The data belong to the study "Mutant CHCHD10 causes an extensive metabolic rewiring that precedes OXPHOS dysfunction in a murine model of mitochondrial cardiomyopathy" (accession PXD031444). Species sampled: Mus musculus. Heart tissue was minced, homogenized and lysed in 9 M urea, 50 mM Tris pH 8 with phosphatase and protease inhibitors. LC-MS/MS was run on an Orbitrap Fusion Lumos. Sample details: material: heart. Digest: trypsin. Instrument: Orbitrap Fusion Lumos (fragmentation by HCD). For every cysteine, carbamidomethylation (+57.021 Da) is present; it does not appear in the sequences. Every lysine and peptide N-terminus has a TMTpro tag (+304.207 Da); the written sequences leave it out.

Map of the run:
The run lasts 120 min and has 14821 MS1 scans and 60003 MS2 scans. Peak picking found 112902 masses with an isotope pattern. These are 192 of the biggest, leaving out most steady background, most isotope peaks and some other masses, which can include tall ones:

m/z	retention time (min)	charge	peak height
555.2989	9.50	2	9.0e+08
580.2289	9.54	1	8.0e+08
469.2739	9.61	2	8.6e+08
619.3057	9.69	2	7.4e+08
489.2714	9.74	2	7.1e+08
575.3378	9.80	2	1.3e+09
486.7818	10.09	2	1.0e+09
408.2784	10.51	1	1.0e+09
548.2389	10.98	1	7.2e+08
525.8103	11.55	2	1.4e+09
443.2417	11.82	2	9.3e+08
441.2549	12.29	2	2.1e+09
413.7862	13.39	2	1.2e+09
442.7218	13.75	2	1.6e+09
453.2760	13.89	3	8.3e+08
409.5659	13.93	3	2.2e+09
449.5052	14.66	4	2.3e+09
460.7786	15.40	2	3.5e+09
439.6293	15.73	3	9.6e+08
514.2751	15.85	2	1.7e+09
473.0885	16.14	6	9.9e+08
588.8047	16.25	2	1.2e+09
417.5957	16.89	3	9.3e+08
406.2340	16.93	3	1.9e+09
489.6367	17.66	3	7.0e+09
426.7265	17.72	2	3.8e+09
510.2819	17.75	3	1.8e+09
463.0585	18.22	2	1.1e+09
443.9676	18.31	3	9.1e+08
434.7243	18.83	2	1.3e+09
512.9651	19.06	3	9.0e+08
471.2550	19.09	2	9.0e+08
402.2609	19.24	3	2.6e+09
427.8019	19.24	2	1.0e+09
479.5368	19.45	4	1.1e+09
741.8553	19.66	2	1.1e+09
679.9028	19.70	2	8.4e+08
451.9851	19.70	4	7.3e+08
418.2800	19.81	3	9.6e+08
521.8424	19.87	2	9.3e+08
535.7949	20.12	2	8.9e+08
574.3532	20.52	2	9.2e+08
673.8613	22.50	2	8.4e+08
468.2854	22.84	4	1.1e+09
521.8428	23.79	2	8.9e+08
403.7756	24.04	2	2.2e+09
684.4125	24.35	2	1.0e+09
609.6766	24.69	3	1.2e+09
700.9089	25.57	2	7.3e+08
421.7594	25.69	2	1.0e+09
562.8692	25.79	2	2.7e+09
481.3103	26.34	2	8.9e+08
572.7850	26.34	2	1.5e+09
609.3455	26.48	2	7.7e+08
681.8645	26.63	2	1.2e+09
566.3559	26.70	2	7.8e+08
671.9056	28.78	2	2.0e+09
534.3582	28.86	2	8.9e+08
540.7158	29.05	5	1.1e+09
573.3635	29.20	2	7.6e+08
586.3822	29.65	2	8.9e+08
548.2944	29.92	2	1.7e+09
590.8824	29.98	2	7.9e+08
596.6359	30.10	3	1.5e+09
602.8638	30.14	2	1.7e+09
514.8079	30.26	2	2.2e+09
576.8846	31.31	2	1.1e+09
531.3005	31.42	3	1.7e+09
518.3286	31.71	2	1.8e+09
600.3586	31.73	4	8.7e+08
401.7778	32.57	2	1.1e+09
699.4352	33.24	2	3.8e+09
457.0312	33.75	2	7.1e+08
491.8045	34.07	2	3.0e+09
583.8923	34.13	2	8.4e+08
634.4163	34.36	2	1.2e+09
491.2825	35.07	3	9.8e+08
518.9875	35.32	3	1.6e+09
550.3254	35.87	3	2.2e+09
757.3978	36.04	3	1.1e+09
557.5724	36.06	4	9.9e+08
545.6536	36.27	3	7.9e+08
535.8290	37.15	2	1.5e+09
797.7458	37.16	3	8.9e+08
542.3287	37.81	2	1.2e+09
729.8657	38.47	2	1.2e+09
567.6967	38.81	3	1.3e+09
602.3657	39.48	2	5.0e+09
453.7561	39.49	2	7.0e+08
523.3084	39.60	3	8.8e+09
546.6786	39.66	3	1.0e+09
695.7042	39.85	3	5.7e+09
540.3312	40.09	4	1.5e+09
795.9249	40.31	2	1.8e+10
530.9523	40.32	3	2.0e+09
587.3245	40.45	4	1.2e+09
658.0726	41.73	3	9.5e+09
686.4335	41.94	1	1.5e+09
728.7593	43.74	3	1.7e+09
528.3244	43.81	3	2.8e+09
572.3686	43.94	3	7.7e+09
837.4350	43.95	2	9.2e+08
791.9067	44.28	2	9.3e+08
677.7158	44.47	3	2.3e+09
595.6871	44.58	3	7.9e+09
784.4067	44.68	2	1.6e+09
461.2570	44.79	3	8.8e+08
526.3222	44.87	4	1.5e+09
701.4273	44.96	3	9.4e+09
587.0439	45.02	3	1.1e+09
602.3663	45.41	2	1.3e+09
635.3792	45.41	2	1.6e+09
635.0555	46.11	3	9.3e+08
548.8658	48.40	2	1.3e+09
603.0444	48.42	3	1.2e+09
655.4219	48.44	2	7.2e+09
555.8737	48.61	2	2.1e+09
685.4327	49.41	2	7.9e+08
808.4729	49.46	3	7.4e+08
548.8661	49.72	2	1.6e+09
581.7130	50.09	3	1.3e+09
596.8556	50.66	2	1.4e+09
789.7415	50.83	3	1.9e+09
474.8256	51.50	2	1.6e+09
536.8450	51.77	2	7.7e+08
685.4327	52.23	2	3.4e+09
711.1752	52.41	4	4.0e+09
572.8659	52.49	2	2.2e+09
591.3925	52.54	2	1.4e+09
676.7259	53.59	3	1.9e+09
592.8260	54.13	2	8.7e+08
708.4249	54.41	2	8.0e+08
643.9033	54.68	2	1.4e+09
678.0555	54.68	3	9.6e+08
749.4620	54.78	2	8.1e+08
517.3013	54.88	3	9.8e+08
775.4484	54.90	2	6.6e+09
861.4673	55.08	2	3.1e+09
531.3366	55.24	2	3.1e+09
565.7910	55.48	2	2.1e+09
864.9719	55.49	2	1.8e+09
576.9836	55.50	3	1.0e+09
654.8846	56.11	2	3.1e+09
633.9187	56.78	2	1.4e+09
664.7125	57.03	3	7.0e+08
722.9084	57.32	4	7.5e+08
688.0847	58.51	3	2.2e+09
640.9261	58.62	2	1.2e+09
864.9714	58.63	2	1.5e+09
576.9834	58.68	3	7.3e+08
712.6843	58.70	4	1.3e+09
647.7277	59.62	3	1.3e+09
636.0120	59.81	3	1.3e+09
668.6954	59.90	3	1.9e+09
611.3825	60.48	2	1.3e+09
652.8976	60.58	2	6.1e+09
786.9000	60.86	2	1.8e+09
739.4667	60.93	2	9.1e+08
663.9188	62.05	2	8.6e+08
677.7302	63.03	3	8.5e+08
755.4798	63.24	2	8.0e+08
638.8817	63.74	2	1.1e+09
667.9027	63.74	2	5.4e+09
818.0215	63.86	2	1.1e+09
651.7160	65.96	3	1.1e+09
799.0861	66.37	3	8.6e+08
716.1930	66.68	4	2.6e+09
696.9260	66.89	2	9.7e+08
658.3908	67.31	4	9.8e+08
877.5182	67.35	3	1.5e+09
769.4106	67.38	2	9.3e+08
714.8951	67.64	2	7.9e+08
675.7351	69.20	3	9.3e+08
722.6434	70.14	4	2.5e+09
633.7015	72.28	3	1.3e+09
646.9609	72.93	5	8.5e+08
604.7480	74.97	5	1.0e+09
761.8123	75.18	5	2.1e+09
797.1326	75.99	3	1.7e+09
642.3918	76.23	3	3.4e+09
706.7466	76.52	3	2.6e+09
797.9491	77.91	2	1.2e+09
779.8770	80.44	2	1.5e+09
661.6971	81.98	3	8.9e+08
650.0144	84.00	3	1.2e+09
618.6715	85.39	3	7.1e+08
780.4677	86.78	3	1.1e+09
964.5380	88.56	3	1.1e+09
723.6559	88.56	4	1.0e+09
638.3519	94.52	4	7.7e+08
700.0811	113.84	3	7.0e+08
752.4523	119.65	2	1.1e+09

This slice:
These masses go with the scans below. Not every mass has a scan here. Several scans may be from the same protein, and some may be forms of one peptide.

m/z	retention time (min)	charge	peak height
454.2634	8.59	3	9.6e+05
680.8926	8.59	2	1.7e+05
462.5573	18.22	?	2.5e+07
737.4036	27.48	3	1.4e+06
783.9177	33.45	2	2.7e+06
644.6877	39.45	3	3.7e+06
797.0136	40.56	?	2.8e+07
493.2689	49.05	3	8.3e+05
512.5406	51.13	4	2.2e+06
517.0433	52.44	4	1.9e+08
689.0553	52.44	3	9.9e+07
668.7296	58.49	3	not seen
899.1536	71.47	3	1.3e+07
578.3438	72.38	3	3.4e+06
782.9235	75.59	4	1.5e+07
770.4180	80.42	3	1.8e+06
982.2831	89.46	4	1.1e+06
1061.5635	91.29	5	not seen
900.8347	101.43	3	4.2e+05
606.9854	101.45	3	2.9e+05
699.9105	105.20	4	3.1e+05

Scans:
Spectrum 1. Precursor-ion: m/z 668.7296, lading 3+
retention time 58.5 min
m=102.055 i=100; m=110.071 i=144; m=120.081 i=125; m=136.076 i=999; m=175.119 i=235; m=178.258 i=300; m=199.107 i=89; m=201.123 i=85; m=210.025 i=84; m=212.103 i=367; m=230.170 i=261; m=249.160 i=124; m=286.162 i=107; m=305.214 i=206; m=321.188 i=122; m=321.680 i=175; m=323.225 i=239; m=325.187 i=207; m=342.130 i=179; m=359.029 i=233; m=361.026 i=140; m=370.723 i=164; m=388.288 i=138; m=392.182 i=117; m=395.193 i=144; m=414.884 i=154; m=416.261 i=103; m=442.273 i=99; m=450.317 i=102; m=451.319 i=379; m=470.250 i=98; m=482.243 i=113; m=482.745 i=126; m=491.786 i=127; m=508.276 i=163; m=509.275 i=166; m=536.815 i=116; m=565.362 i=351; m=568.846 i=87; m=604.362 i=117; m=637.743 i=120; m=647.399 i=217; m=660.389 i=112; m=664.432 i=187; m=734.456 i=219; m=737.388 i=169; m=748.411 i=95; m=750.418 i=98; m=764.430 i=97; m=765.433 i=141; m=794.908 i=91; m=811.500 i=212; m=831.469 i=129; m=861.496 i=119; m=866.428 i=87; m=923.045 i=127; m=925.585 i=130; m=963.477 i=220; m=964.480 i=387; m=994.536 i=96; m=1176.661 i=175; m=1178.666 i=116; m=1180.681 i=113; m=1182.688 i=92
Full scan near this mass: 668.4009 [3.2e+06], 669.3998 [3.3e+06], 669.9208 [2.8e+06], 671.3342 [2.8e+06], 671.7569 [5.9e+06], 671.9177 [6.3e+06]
Peak labels:
451.319  y1
565.362  y2
321.188  b3^2+
370.723  b4^2+
491.786  b6^2+
1182.688  b8
102.055  imm(E)
110.071  imm(H)
305.214  intact tag
What it could be: {"QHAVIEISAWNK": "toss-up, 40%", "WHRVSAERLNK": "long shot, 10%"}

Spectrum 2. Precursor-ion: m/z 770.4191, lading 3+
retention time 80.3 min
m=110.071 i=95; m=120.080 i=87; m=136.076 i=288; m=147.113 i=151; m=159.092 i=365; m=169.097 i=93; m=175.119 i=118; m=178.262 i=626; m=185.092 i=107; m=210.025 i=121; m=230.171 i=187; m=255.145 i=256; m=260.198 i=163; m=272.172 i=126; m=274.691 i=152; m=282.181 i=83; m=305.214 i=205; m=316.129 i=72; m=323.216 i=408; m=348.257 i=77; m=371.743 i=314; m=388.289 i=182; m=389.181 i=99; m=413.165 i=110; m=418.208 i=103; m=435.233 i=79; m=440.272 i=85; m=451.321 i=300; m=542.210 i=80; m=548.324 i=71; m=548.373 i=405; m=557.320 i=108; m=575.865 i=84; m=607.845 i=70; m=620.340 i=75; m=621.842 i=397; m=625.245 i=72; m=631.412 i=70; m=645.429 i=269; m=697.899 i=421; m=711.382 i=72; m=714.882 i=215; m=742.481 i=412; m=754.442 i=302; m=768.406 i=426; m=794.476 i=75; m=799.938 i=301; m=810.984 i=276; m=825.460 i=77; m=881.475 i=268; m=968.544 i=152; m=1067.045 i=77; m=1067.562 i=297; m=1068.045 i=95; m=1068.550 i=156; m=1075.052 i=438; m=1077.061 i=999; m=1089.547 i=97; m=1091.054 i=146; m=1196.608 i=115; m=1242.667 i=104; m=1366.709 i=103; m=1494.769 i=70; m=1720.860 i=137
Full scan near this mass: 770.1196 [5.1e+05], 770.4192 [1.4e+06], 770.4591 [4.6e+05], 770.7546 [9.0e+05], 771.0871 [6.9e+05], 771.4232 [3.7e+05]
Peak labels:
175.119  y1
272.172  y2
435.233  y3
548.324  y4
711.382  y5
768.406  y6
881.475  y7
1067.562  y8
1196.608  y9
1366.709  y11
1494.769  y12
1720.860  y14
557.320  b7^2+
1242.667  b8
621.842  b8^2+
714.882  b9^2+
799.938  b11^2+
1068.045  b15^2+
255.145  y2-NH3
418.208  y3-NH3
136.076  imm(Y)
159.092  imm(W)
305.214  intact tag
1068.550  b15^2+ iso1
What it could be: {"QRPEQGLEWIGYIYPR": "near certain, 99%"}

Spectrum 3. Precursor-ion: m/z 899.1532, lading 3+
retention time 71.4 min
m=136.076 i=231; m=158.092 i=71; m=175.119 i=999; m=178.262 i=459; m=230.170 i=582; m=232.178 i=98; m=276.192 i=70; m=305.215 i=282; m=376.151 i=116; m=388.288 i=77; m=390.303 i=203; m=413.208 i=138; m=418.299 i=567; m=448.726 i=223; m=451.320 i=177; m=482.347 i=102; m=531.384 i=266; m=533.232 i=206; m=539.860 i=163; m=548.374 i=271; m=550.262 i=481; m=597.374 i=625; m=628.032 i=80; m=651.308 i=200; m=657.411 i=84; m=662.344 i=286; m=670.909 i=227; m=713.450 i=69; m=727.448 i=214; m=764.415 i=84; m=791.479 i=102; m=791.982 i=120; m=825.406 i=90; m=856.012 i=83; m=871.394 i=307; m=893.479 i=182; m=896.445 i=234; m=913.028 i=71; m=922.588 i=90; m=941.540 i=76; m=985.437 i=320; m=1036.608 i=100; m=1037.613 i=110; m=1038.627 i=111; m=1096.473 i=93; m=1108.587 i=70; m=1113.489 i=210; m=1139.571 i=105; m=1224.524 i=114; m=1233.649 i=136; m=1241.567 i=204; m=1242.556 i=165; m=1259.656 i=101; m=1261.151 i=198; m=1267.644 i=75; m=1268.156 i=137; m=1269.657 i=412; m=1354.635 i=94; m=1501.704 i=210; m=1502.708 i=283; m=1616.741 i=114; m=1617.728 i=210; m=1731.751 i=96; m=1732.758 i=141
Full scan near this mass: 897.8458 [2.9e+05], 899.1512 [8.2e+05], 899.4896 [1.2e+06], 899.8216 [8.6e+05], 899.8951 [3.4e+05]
Peak labels:
175.119  y1
550.262  y4
651.308  y5
871.394  y7
985.437  y8
1113.489  y9
1241.567  y10
1354.635  y11
1501.704  y12
1616.741  y13
1731.751  y14
418.299  b1
531.384  b2
482.347  b3^2+
539.860  b4^2+
597.374  b5^2+
670.909  b6^2+
727.448  b7^2+
791.479  b8^2+
158.092  y1-NH3
533.232  y4-NH3
1096.473  y9-NH3
1224.524  y10-NH3
390.303  a1
376.151  int. PYD
136.076  imm(Y)
305.215  intact tag
791.982  b8^2+ iso1
1502.708  y12 iso1
1732.758  y14 iso1
What it could be: {"LIKDDFLQQNGYTPYDR selected as M+1": "very likely, 90%"}

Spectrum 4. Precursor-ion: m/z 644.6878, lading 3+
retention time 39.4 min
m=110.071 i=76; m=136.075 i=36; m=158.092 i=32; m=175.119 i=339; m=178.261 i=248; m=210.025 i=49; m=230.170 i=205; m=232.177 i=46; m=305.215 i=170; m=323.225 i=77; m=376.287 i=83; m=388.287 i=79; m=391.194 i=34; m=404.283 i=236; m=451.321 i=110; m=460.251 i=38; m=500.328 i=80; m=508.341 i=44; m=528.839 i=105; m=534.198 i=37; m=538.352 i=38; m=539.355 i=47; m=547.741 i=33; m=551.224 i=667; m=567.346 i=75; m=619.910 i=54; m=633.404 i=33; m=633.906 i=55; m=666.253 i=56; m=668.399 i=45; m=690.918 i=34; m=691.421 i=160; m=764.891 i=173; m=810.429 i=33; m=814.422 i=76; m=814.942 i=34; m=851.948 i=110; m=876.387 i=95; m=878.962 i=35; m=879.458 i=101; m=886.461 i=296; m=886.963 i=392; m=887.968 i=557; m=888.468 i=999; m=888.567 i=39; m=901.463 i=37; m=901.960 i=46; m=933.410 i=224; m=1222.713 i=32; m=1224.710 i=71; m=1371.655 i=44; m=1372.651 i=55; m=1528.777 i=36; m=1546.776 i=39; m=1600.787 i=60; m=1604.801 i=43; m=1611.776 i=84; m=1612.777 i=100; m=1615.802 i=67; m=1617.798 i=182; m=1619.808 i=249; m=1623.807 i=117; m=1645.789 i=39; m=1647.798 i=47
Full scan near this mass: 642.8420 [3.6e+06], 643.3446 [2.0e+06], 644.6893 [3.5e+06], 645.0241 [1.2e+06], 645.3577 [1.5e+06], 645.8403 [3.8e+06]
Peak labels:
175.119  y1
391.194  y3
551.224  y4
666.253  y5
876.387  y7
933.410  y8
1528.777  y10
764.891  y10^2+
404.283  b1
567.346  b2
500.328  b3^2+
528.839  b4^2+
633.906  b6^2+
691.421  b7^2+
158.092  y1-NH3
534.198  y4-NH3
376.287  a1
539.355  a2
136.075  imm(Y)
305.215  intact tag
What it could be: {"VYKGPLDCSER": "near certain, 99%"}

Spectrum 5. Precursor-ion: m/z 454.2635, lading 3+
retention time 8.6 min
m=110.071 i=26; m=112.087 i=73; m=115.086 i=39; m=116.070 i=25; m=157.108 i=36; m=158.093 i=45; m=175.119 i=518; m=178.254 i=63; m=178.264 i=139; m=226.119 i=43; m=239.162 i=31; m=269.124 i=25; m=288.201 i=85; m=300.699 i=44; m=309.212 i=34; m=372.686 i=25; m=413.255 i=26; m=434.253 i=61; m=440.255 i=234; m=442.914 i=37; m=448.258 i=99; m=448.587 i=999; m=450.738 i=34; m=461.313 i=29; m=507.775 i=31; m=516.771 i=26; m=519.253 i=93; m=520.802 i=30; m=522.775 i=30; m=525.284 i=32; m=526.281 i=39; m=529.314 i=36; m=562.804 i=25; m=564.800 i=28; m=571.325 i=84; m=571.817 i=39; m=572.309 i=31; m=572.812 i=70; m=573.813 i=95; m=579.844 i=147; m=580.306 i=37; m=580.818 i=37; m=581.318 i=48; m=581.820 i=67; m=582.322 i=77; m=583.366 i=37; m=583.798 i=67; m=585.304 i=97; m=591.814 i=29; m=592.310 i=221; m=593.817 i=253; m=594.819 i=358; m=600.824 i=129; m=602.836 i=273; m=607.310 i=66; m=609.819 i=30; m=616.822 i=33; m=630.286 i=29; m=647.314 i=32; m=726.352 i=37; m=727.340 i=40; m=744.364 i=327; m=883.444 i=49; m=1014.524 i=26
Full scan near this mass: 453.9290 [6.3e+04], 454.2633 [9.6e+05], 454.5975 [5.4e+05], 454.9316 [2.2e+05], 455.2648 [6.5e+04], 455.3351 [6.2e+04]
Peak labels:
175.119  y1
519.253  y4
647.314  y5
744.364  y6
372.686  y6^2+
450.738  y7^2+
461.313  b1
309.212  b2^2+
529.314  b6^2+
157.108  y1-H2O
158.093  y1-NH3
630.286  y5-NH3
726.352  y6-H2O
727.340  y6-NH3
883.444  y7-NH3
300.699  b2-NH3^2+
413.255  b4-NH3^2+
520.802  b6-NH3^2+
448.258  prec-H2O^3+
448.587  prec-NH3^3+
226.119  int. PQ
112.087  imm(R-NH3)
What it could be: {"RRPQSQER": "very likely, 90%"}

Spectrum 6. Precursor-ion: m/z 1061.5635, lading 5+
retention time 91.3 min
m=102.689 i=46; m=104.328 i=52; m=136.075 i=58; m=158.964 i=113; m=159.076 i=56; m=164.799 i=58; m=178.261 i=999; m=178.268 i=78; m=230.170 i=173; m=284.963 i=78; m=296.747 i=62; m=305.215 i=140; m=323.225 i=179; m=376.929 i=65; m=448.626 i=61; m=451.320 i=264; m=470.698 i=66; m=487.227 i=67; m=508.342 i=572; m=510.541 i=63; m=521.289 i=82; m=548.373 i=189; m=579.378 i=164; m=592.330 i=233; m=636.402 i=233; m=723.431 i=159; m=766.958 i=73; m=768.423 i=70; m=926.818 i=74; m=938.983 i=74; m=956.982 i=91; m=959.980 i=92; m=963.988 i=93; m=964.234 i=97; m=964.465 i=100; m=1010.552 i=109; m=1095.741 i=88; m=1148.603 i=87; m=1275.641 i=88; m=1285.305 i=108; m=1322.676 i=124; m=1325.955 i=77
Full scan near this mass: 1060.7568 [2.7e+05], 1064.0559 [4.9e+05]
Peak labels: no assignments
What it could be: no reliable match

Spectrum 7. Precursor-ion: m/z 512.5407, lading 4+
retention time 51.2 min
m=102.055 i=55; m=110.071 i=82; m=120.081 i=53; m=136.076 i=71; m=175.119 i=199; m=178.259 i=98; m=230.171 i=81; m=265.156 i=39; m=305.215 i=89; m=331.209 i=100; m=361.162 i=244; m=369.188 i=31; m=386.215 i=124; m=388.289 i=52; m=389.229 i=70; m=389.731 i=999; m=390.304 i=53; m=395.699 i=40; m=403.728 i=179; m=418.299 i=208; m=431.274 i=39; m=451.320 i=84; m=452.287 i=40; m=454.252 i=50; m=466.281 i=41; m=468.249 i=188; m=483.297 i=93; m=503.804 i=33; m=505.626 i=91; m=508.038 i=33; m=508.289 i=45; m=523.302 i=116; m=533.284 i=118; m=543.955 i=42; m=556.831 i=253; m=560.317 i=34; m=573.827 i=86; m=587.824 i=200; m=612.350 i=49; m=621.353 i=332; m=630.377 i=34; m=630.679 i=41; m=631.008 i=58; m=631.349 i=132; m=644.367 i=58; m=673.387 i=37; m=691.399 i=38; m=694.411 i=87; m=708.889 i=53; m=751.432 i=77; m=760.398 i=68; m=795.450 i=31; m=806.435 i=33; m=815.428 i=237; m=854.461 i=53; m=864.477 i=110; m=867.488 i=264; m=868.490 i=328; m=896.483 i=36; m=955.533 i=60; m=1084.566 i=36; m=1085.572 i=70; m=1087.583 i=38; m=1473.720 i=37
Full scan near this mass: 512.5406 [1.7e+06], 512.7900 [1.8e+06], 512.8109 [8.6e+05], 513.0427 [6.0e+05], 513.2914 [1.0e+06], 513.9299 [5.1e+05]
Peak labels: no assignments
What it could be: no reliable match

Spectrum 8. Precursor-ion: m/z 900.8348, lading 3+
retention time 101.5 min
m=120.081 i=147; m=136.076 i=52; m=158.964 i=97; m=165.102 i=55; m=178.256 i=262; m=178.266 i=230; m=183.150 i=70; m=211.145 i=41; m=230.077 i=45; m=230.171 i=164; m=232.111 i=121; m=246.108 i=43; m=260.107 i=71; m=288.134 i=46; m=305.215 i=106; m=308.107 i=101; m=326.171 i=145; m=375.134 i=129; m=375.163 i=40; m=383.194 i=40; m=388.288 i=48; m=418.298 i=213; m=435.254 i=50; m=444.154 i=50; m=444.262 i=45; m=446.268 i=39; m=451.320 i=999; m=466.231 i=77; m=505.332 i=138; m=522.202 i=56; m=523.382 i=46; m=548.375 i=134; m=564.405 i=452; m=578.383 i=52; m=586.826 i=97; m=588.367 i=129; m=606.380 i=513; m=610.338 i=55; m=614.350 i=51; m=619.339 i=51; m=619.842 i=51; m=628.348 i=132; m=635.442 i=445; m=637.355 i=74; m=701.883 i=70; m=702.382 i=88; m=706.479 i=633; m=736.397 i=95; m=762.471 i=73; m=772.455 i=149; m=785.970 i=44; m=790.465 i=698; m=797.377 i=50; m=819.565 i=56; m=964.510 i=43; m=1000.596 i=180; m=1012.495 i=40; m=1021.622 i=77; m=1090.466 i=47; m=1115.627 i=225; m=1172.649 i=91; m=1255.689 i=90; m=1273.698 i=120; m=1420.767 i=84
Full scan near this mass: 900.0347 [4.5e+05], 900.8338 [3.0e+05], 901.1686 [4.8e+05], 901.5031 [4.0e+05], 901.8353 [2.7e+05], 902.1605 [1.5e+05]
Peak labels:
451.320  y1
564.405  y2
635.442  y3
706.479  y4
819.565  y5
1021.622  y7
418.298  b1
505.332  b2
606.380  b3
790.465  b5
1000.596  b7
1115.627  b8
1172.649  b9
1273.698  b10
1420.767  b11
588.367  b3-H2O
772.455  b5-H2O
1255.689  b10-H2O
578.383  a3
762.471  a5
183.150  int. PL-CO
211.145  int. PL
232.111  int. CV-CO
260.107  int. CV
308.107  int. FC
326.171  int. PLD
375.134  int. CVD
383.194  int. TPSP
522.202  int. FCVD
120.081  imm(F)
305.215  intact tag
What it could be: {"LSTPSPLDGTFCVDSIAALK": "near certain, 99%"}

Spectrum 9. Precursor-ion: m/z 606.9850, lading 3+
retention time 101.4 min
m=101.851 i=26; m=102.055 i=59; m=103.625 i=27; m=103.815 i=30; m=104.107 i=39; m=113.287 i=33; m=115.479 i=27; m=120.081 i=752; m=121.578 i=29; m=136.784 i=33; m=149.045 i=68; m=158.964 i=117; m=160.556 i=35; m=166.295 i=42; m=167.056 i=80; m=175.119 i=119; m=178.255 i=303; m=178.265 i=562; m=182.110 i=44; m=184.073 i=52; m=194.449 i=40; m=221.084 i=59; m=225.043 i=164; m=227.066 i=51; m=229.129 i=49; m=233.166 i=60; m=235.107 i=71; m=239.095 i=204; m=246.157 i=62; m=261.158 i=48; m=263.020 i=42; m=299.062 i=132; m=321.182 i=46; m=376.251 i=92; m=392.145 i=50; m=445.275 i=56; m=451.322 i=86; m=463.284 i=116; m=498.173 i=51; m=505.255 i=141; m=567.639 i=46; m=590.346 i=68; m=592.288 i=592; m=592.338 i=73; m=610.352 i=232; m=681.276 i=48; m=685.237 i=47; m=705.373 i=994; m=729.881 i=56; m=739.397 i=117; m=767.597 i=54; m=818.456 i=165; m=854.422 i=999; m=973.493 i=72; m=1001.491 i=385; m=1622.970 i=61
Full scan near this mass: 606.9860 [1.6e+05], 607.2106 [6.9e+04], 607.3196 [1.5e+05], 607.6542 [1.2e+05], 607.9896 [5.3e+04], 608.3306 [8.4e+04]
Peak labels:
175.119  y1
246.157  y2
505.255  y4
592.288  y5
705.373  y6
818.456  y7
376.251  b1
463.284  b2
610.352  b3
739.397  b4
854.422  b5
1001.491  b6
229.129  y2-NH3
445.275  b2-H2O
592.338  b3-H2O
973.493  a6
233.166  int. FI-CO
235.107  int. SF
261.158  int. FI
392.145  int. FED
102.055  imm(E)
120.081  imm(F)
What it could be: {"ASFEDFIISQMAR": "near certain, 99%"}

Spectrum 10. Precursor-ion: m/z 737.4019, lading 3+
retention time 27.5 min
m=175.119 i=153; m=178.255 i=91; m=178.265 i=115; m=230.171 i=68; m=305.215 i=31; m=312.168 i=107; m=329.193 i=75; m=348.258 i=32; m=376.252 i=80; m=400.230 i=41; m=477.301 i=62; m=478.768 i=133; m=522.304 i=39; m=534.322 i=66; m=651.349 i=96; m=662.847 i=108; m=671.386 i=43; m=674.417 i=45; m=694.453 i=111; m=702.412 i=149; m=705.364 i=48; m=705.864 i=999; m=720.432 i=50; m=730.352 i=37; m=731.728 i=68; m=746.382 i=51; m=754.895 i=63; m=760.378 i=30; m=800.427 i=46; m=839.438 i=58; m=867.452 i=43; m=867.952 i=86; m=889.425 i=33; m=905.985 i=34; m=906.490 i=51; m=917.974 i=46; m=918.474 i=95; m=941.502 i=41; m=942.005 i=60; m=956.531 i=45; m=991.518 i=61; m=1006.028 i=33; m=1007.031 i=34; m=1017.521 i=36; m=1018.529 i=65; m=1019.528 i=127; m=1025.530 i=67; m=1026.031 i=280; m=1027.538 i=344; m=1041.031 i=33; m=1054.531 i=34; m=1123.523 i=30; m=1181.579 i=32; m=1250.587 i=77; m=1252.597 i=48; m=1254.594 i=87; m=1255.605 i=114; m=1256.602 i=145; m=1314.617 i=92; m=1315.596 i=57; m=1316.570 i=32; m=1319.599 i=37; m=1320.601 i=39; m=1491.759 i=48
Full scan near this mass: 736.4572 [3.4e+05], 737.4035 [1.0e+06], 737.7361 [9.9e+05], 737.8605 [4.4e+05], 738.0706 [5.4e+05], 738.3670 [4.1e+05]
Peak labels:
175.119  y1
329.193  y3
400.230  y4
671.386  y7
800.427  y8
956.531  y9
478.768  y9^2+
754.895  y15^2+
867.452  y18^2+
917.974  y19^2+
376.252  b1
477.301  b2
534.322  b3
702.412  b5
905.985  b16^2+
941.502  b17^2+
312.168  y3-NH3
1054.531  y10-NH3
1491.759  y15-NH3
746.382  y15-NH3^2+
348.258  a1
674.417  a5
731.728  prec-NH3^3+
305.215  intact tag
867.952  y18^2+ iso1
906.490  b16^2+ iso1
918.474  y19^2+ iso1
942.005  b17^2+ iso1
What it could be: {"ATGPAPGPSVDRETVAAPGR": "near certain, 99%"}

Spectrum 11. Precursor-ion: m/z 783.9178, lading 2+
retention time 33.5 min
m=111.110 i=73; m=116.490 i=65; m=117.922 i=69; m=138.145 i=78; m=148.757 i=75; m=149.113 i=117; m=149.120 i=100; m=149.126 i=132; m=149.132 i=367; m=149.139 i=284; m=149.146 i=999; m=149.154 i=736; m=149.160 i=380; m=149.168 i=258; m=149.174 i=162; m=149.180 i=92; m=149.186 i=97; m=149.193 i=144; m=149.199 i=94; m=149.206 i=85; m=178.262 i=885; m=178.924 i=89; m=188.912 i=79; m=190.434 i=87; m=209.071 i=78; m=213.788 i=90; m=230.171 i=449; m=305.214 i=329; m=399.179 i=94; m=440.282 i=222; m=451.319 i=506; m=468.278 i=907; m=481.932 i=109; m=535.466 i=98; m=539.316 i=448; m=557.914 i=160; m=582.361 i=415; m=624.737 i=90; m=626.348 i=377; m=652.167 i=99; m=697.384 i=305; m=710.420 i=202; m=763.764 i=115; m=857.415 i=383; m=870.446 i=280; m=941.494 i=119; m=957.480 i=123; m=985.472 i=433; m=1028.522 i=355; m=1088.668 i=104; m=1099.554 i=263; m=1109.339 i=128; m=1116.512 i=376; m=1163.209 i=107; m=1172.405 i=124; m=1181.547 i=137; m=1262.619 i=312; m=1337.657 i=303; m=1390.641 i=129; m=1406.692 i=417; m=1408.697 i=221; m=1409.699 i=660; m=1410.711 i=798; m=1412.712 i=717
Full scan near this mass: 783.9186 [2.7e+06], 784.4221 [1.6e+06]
Peak labels:
451.319  y1
582.361  y2
710.420  y3
870.446  y4
941.494  y5
1028.522  y6
1099.554  y7
468.278  b1
539.316  b2
626.348  b3
697.384  b4
857.415  b5
985.472  b6
1116.512  b7
440.282  a1
957.480  a6
305.214  intact tag
What it could be: {"YASACQMK": "near certain, 99%"}

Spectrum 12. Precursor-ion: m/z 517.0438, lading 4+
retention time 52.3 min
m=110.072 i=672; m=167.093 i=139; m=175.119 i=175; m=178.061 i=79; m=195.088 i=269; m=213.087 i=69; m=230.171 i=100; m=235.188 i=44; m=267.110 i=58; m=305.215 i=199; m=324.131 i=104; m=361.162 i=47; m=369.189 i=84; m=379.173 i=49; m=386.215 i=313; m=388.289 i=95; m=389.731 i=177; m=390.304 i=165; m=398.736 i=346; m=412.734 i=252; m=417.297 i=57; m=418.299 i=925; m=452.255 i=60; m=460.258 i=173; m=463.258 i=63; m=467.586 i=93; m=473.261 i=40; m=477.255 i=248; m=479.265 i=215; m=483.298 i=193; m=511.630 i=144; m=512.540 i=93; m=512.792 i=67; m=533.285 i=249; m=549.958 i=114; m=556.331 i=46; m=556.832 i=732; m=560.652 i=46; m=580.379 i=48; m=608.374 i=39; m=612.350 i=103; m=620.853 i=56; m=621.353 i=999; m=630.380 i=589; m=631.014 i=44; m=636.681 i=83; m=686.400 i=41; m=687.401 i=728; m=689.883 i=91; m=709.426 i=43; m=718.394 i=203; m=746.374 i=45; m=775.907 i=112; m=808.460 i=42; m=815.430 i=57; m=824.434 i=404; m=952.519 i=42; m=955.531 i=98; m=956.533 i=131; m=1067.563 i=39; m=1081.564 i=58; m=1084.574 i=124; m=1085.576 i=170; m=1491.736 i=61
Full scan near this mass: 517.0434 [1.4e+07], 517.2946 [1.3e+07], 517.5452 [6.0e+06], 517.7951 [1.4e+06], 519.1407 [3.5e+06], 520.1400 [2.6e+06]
Peak labels:
175.119  y1
386.215  y3
533.285  y4
483.298  y5^2+
556.832  y6^2+
621.353  y7^2+
689.883  y8^2+
460.258  y8^3+
718.394  y9^2+
479.265  y9^3+
775.907  y10^2+
824.434  y11^2+
549.958  y11^3+
418.299  b1
630.380  b3
687.401  b4
412.734  b5^2+
477.255  b6^2+
511.630  b8^3+
560.652  b9^3+
631.014  b11^3+
369.189  y3-NH3
612.350  y7-H2O^2+
815.430  y11-H2O^2+
390.304  a1
512.540  prec-H2O^4+
512.792  prec-NH3^4+
167.093  int. GH-CO
195.088  int. GH
213.087  int. PD
267.110  int. HE
324.131  int. GHE
580.379  int. FK
709.426  int. EFK
110.072  imm(H)
305.215  intact tag
What it could be: {"LPDGHEFKFPNR": "near certain, 99%"}

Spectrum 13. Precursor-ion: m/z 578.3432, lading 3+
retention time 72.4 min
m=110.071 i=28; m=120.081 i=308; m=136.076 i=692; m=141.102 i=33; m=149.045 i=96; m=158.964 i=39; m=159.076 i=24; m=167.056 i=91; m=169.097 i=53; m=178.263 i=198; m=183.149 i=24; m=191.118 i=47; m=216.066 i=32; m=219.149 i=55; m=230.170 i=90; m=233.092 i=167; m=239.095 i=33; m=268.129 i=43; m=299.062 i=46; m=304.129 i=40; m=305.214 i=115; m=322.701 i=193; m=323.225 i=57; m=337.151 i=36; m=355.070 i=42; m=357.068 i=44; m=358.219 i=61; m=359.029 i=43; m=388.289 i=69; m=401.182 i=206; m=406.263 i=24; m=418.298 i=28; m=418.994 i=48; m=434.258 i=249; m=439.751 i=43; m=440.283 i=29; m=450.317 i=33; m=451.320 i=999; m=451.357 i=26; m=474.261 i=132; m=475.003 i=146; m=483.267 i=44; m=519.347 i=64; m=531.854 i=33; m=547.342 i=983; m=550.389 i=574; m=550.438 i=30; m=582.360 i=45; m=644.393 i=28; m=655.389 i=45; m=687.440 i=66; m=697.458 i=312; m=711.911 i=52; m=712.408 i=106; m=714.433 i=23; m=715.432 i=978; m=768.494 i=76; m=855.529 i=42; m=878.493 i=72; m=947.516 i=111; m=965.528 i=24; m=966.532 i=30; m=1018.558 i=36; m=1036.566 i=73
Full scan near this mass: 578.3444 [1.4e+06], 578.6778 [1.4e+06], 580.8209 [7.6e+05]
Peak labels:
451.320  y1
550.389  y2
697.458  y3
768.494  y4
855.529  y5
434.258  b1
547.342  b2
644.393  b3
715.432  b4
878.493  b5
965.528  b6
1036.566  b7
947.516  b6-H2O
1018.558  b7-H2O
406.263  a1
519.347  a2
687.440  a4
141.102  int. PA-CO
159.076  int. SA
169.097  int. PA
120.081  imm(F)
136.076  imm(Y)
305.214  intact tag
What it could be: {"EIPAYSAFVK": "near certain, 99%"}

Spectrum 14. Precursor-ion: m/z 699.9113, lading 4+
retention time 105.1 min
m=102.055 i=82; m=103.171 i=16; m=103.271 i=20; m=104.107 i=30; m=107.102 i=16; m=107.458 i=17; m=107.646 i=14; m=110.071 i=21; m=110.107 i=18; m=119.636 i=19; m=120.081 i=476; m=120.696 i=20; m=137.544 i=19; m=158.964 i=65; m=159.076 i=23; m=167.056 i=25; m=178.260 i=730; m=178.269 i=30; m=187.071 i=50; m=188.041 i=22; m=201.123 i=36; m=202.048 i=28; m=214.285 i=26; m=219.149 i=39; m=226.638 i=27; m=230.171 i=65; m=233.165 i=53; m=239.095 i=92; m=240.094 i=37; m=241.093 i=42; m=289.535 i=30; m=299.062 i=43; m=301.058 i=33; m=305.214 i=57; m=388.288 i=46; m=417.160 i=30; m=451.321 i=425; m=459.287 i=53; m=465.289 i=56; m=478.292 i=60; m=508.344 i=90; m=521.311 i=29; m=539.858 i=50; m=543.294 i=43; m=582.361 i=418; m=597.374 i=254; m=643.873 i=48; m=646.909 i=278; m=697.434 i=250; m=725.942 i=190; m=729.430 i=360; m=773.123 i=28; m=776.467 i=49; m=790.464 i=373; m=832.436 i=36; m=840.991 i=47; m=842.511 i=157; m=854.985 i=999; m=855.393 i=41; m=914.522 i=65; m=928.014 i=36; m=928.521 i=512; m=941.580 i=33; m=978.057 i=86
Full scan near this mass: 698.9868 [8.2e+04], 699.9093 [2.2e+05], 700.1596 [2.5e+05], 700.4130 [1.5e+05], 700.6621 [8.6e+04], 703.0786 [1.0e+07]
Peak labels:
451.321  y1
582.361  y2
729.430  y3
842.511  y4
941.580  y5
539.858  b4^2+
597.374  b5^2+
646.909  b6^2+
697.434  b7^2+
725.942  b8^2+
790.464  b9^2+
854.985  b10^2+
928.521  b11^2+
978.057  b12^2+
159.076  int. TG
187.071  int. GE
201.123  int. VT
417.160  int. TGEE
102.055  imm(E)
120.081  imm(F)
305.214  intact tag
What it could be: {"KVLEDVTGEEFVLFMK": "near certain, 99%"}

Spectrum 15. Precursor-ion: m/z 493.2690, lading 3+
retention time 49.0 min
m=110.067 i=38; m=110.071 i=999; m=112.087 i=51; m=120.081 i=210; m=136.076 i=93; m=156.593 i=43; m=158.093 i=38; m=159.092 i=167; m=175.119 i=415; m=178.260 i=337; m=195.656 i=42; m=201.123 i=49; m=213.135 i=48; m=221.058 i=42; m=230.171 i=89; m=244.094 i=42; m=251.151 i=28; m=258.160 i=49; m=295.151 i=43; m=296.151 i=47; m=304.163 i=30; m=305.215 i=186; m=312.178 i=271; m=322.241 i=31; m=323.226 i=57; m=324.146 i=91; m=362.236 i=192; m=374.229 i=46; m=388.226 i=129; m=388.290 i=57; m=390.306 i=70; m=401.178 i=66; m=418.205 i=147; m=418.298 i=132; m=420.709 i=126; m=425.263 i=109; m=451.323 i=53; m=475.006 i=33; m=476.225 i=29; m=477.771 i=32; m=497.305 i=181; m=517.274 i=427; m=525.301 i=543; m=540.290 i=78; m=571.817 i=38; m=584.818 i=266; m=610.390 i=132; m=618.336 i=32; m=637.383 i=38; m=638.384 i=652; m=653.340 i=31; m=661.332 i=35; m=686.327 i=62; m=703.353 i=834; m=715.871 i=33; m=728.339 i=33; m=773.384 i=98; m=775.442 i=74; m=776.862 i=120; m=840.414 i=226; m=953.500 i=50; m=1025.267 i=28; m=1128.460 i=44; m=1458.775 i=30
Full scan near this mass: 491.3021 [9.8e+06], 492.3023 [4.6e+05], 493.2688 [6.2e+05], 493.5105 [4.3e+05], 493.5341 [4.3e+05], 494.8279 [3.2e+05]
Peak labels:
175.119  y1
304.163  y2
418.205  y3
517.274  y4
703.353  y5
840.414  y6
420.709  y6^2+
953.500  y7
362.236  b1
525.301  b2
638.384  b3
775.442  b4
388.226  b4^2+
158.093  y1-NH3
401.178  y3-NH3
686.327  y5-NH3
497.305  a2
610.390  a3
244.094  int. NE
251.151  int. LH
296.151  int. HW-CO
324.146  int. HW
110.071  imm(H)
112.087  imm(R-NH3)
136.076  imm(Y)
159.092  imm(W)
305.215  intact tag
What it could be: {"GYLHWVNER": "near certain, 99%"}

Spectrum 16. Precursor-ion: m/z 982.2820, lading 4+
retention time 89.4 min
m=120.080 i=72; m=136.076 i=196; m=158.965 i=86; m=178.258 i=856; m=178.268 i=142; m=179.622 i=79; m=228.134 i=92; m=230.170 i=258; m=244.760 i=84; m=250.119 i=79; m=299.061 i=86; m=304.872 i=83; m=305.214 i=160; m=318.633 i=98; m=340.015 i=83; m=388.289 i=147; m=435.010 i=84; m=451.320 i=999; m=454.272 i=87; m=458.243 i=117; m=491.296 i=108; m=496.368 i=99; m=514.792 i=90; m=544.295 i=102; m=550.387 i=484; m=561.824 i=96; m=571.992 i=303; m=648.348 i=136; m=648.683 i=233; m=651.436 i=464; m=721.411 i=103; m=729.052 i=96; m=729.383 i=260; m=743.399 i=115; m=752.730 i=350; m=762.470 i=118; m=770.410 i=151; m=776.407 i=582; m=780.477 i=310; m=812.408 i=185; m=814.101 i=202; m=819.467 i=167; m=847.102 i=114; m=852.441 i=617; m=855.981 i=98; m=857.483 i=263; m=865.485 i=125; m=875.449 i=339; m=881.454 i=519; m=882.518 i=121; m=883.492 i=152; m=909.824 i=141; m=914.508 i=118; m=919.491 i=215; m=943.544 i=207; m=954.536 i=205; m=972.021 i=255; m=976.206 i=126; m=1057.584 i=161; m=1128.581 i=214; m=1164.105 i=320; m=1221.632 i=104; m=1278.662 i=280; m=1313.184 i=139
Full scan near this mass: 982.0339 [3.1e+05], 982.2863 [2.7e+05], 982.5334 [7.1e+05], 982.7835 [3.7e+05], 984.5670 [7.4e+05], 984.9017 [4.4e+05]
Peak labels:
451.320  y1
550.387  y2
651.436  y3
780.477  y4
943.544  y5
1057.584  y6
857.483  b9^2+
571.992  b9^3+
914.508  b10^2+
972.021  b11^2+
648.348  b11^3+
729.052  b14^3+
1128.581  b15^2+
752.730  b15^3+
1164.105  b16^2+
776.407  b16^3+
814.101  b17^3+
852.441  b18^3+
881.454  b19^3+
762.470  y4-H2O
919.491  y14-NH3^2+
228.134  int. LN
120.080  imm(F)
136.076  imm(Y)
305.214  intact tag
648.683  b11^3+ iso1
729.383  b14^3+ iso1
What it could be: {"FRIEMNKADNDAGNAAIDSLLNYETVK selected as M+1": "very likely, 95%"}

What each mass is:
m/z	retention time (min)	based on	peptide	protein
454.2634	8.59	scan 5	RRPQSQER	Map6
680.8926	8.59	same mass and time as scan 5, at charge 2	RRPQSQER	Map6
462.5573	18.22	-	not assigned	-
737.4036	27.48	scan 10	ATGPAPGPSVDRETVAAPGR	Map6
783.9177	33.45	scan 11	YASACQMK	Igf2r
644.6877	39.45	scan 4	VYKGPLDCSER	Igf2r
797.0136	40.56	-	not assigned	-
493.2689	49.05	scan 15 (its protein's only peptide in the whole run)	GYLHWVNER	Lpin1 (rests on one peptide)
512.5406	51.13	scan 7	not assigned	-
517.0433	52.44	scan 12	LPDGHEFKFPNR	Lgals1
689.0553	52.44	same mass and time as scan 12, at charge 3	LPDGHEFKFPNR	Lgals1
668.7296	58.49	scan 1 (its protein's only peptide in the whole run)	QHAVIEISAWNK (only a guess)	Mdc1, if the peptide is right (rests on one peptide)
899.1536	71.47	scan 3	LIKDDFLQQNGYTPYDR selected as M+1	Atp6v1a
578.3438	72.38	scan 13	EIPAYSAFVK	Dnajc9
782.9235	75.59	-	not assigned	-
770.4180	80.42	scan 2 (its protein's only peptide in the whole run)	QRPEQGLEWIGYIYPR	Ighv1-78 (rests on one peptide)
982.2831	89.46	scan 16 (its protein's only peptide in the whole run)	FRIEMNKADNDAGNAAIDSLLNYETVK selected as M+1	Abcb7 (rests on one peptide)
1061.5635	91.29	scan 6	not assigned	-
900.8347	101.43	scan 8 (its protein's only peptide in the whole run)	LSTPSPLDGTFCVDSIAALK	Trex1 (rests on one peptide)
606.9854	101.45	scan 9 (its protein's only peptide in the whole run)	ASFEDFIISQMAR	Prorp (rests on one peptide)
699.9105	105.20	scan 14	KVLEDVTGEEFVLFMK	Api5

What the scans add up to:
- Scans 4 and 11: 2 peptides of Cation-independent mannose-6-phosphate receptor (Igf2r, Q07113). These scans cover residues 819-826 and 2025-2035 of its 2483 residues.
- Scans 5 and 10: 2 peptides of Microtubule-associated protein 6 (Map6, Q7TSJ2). These scans cover residues 78-97 and 194-201 of its 906 residues.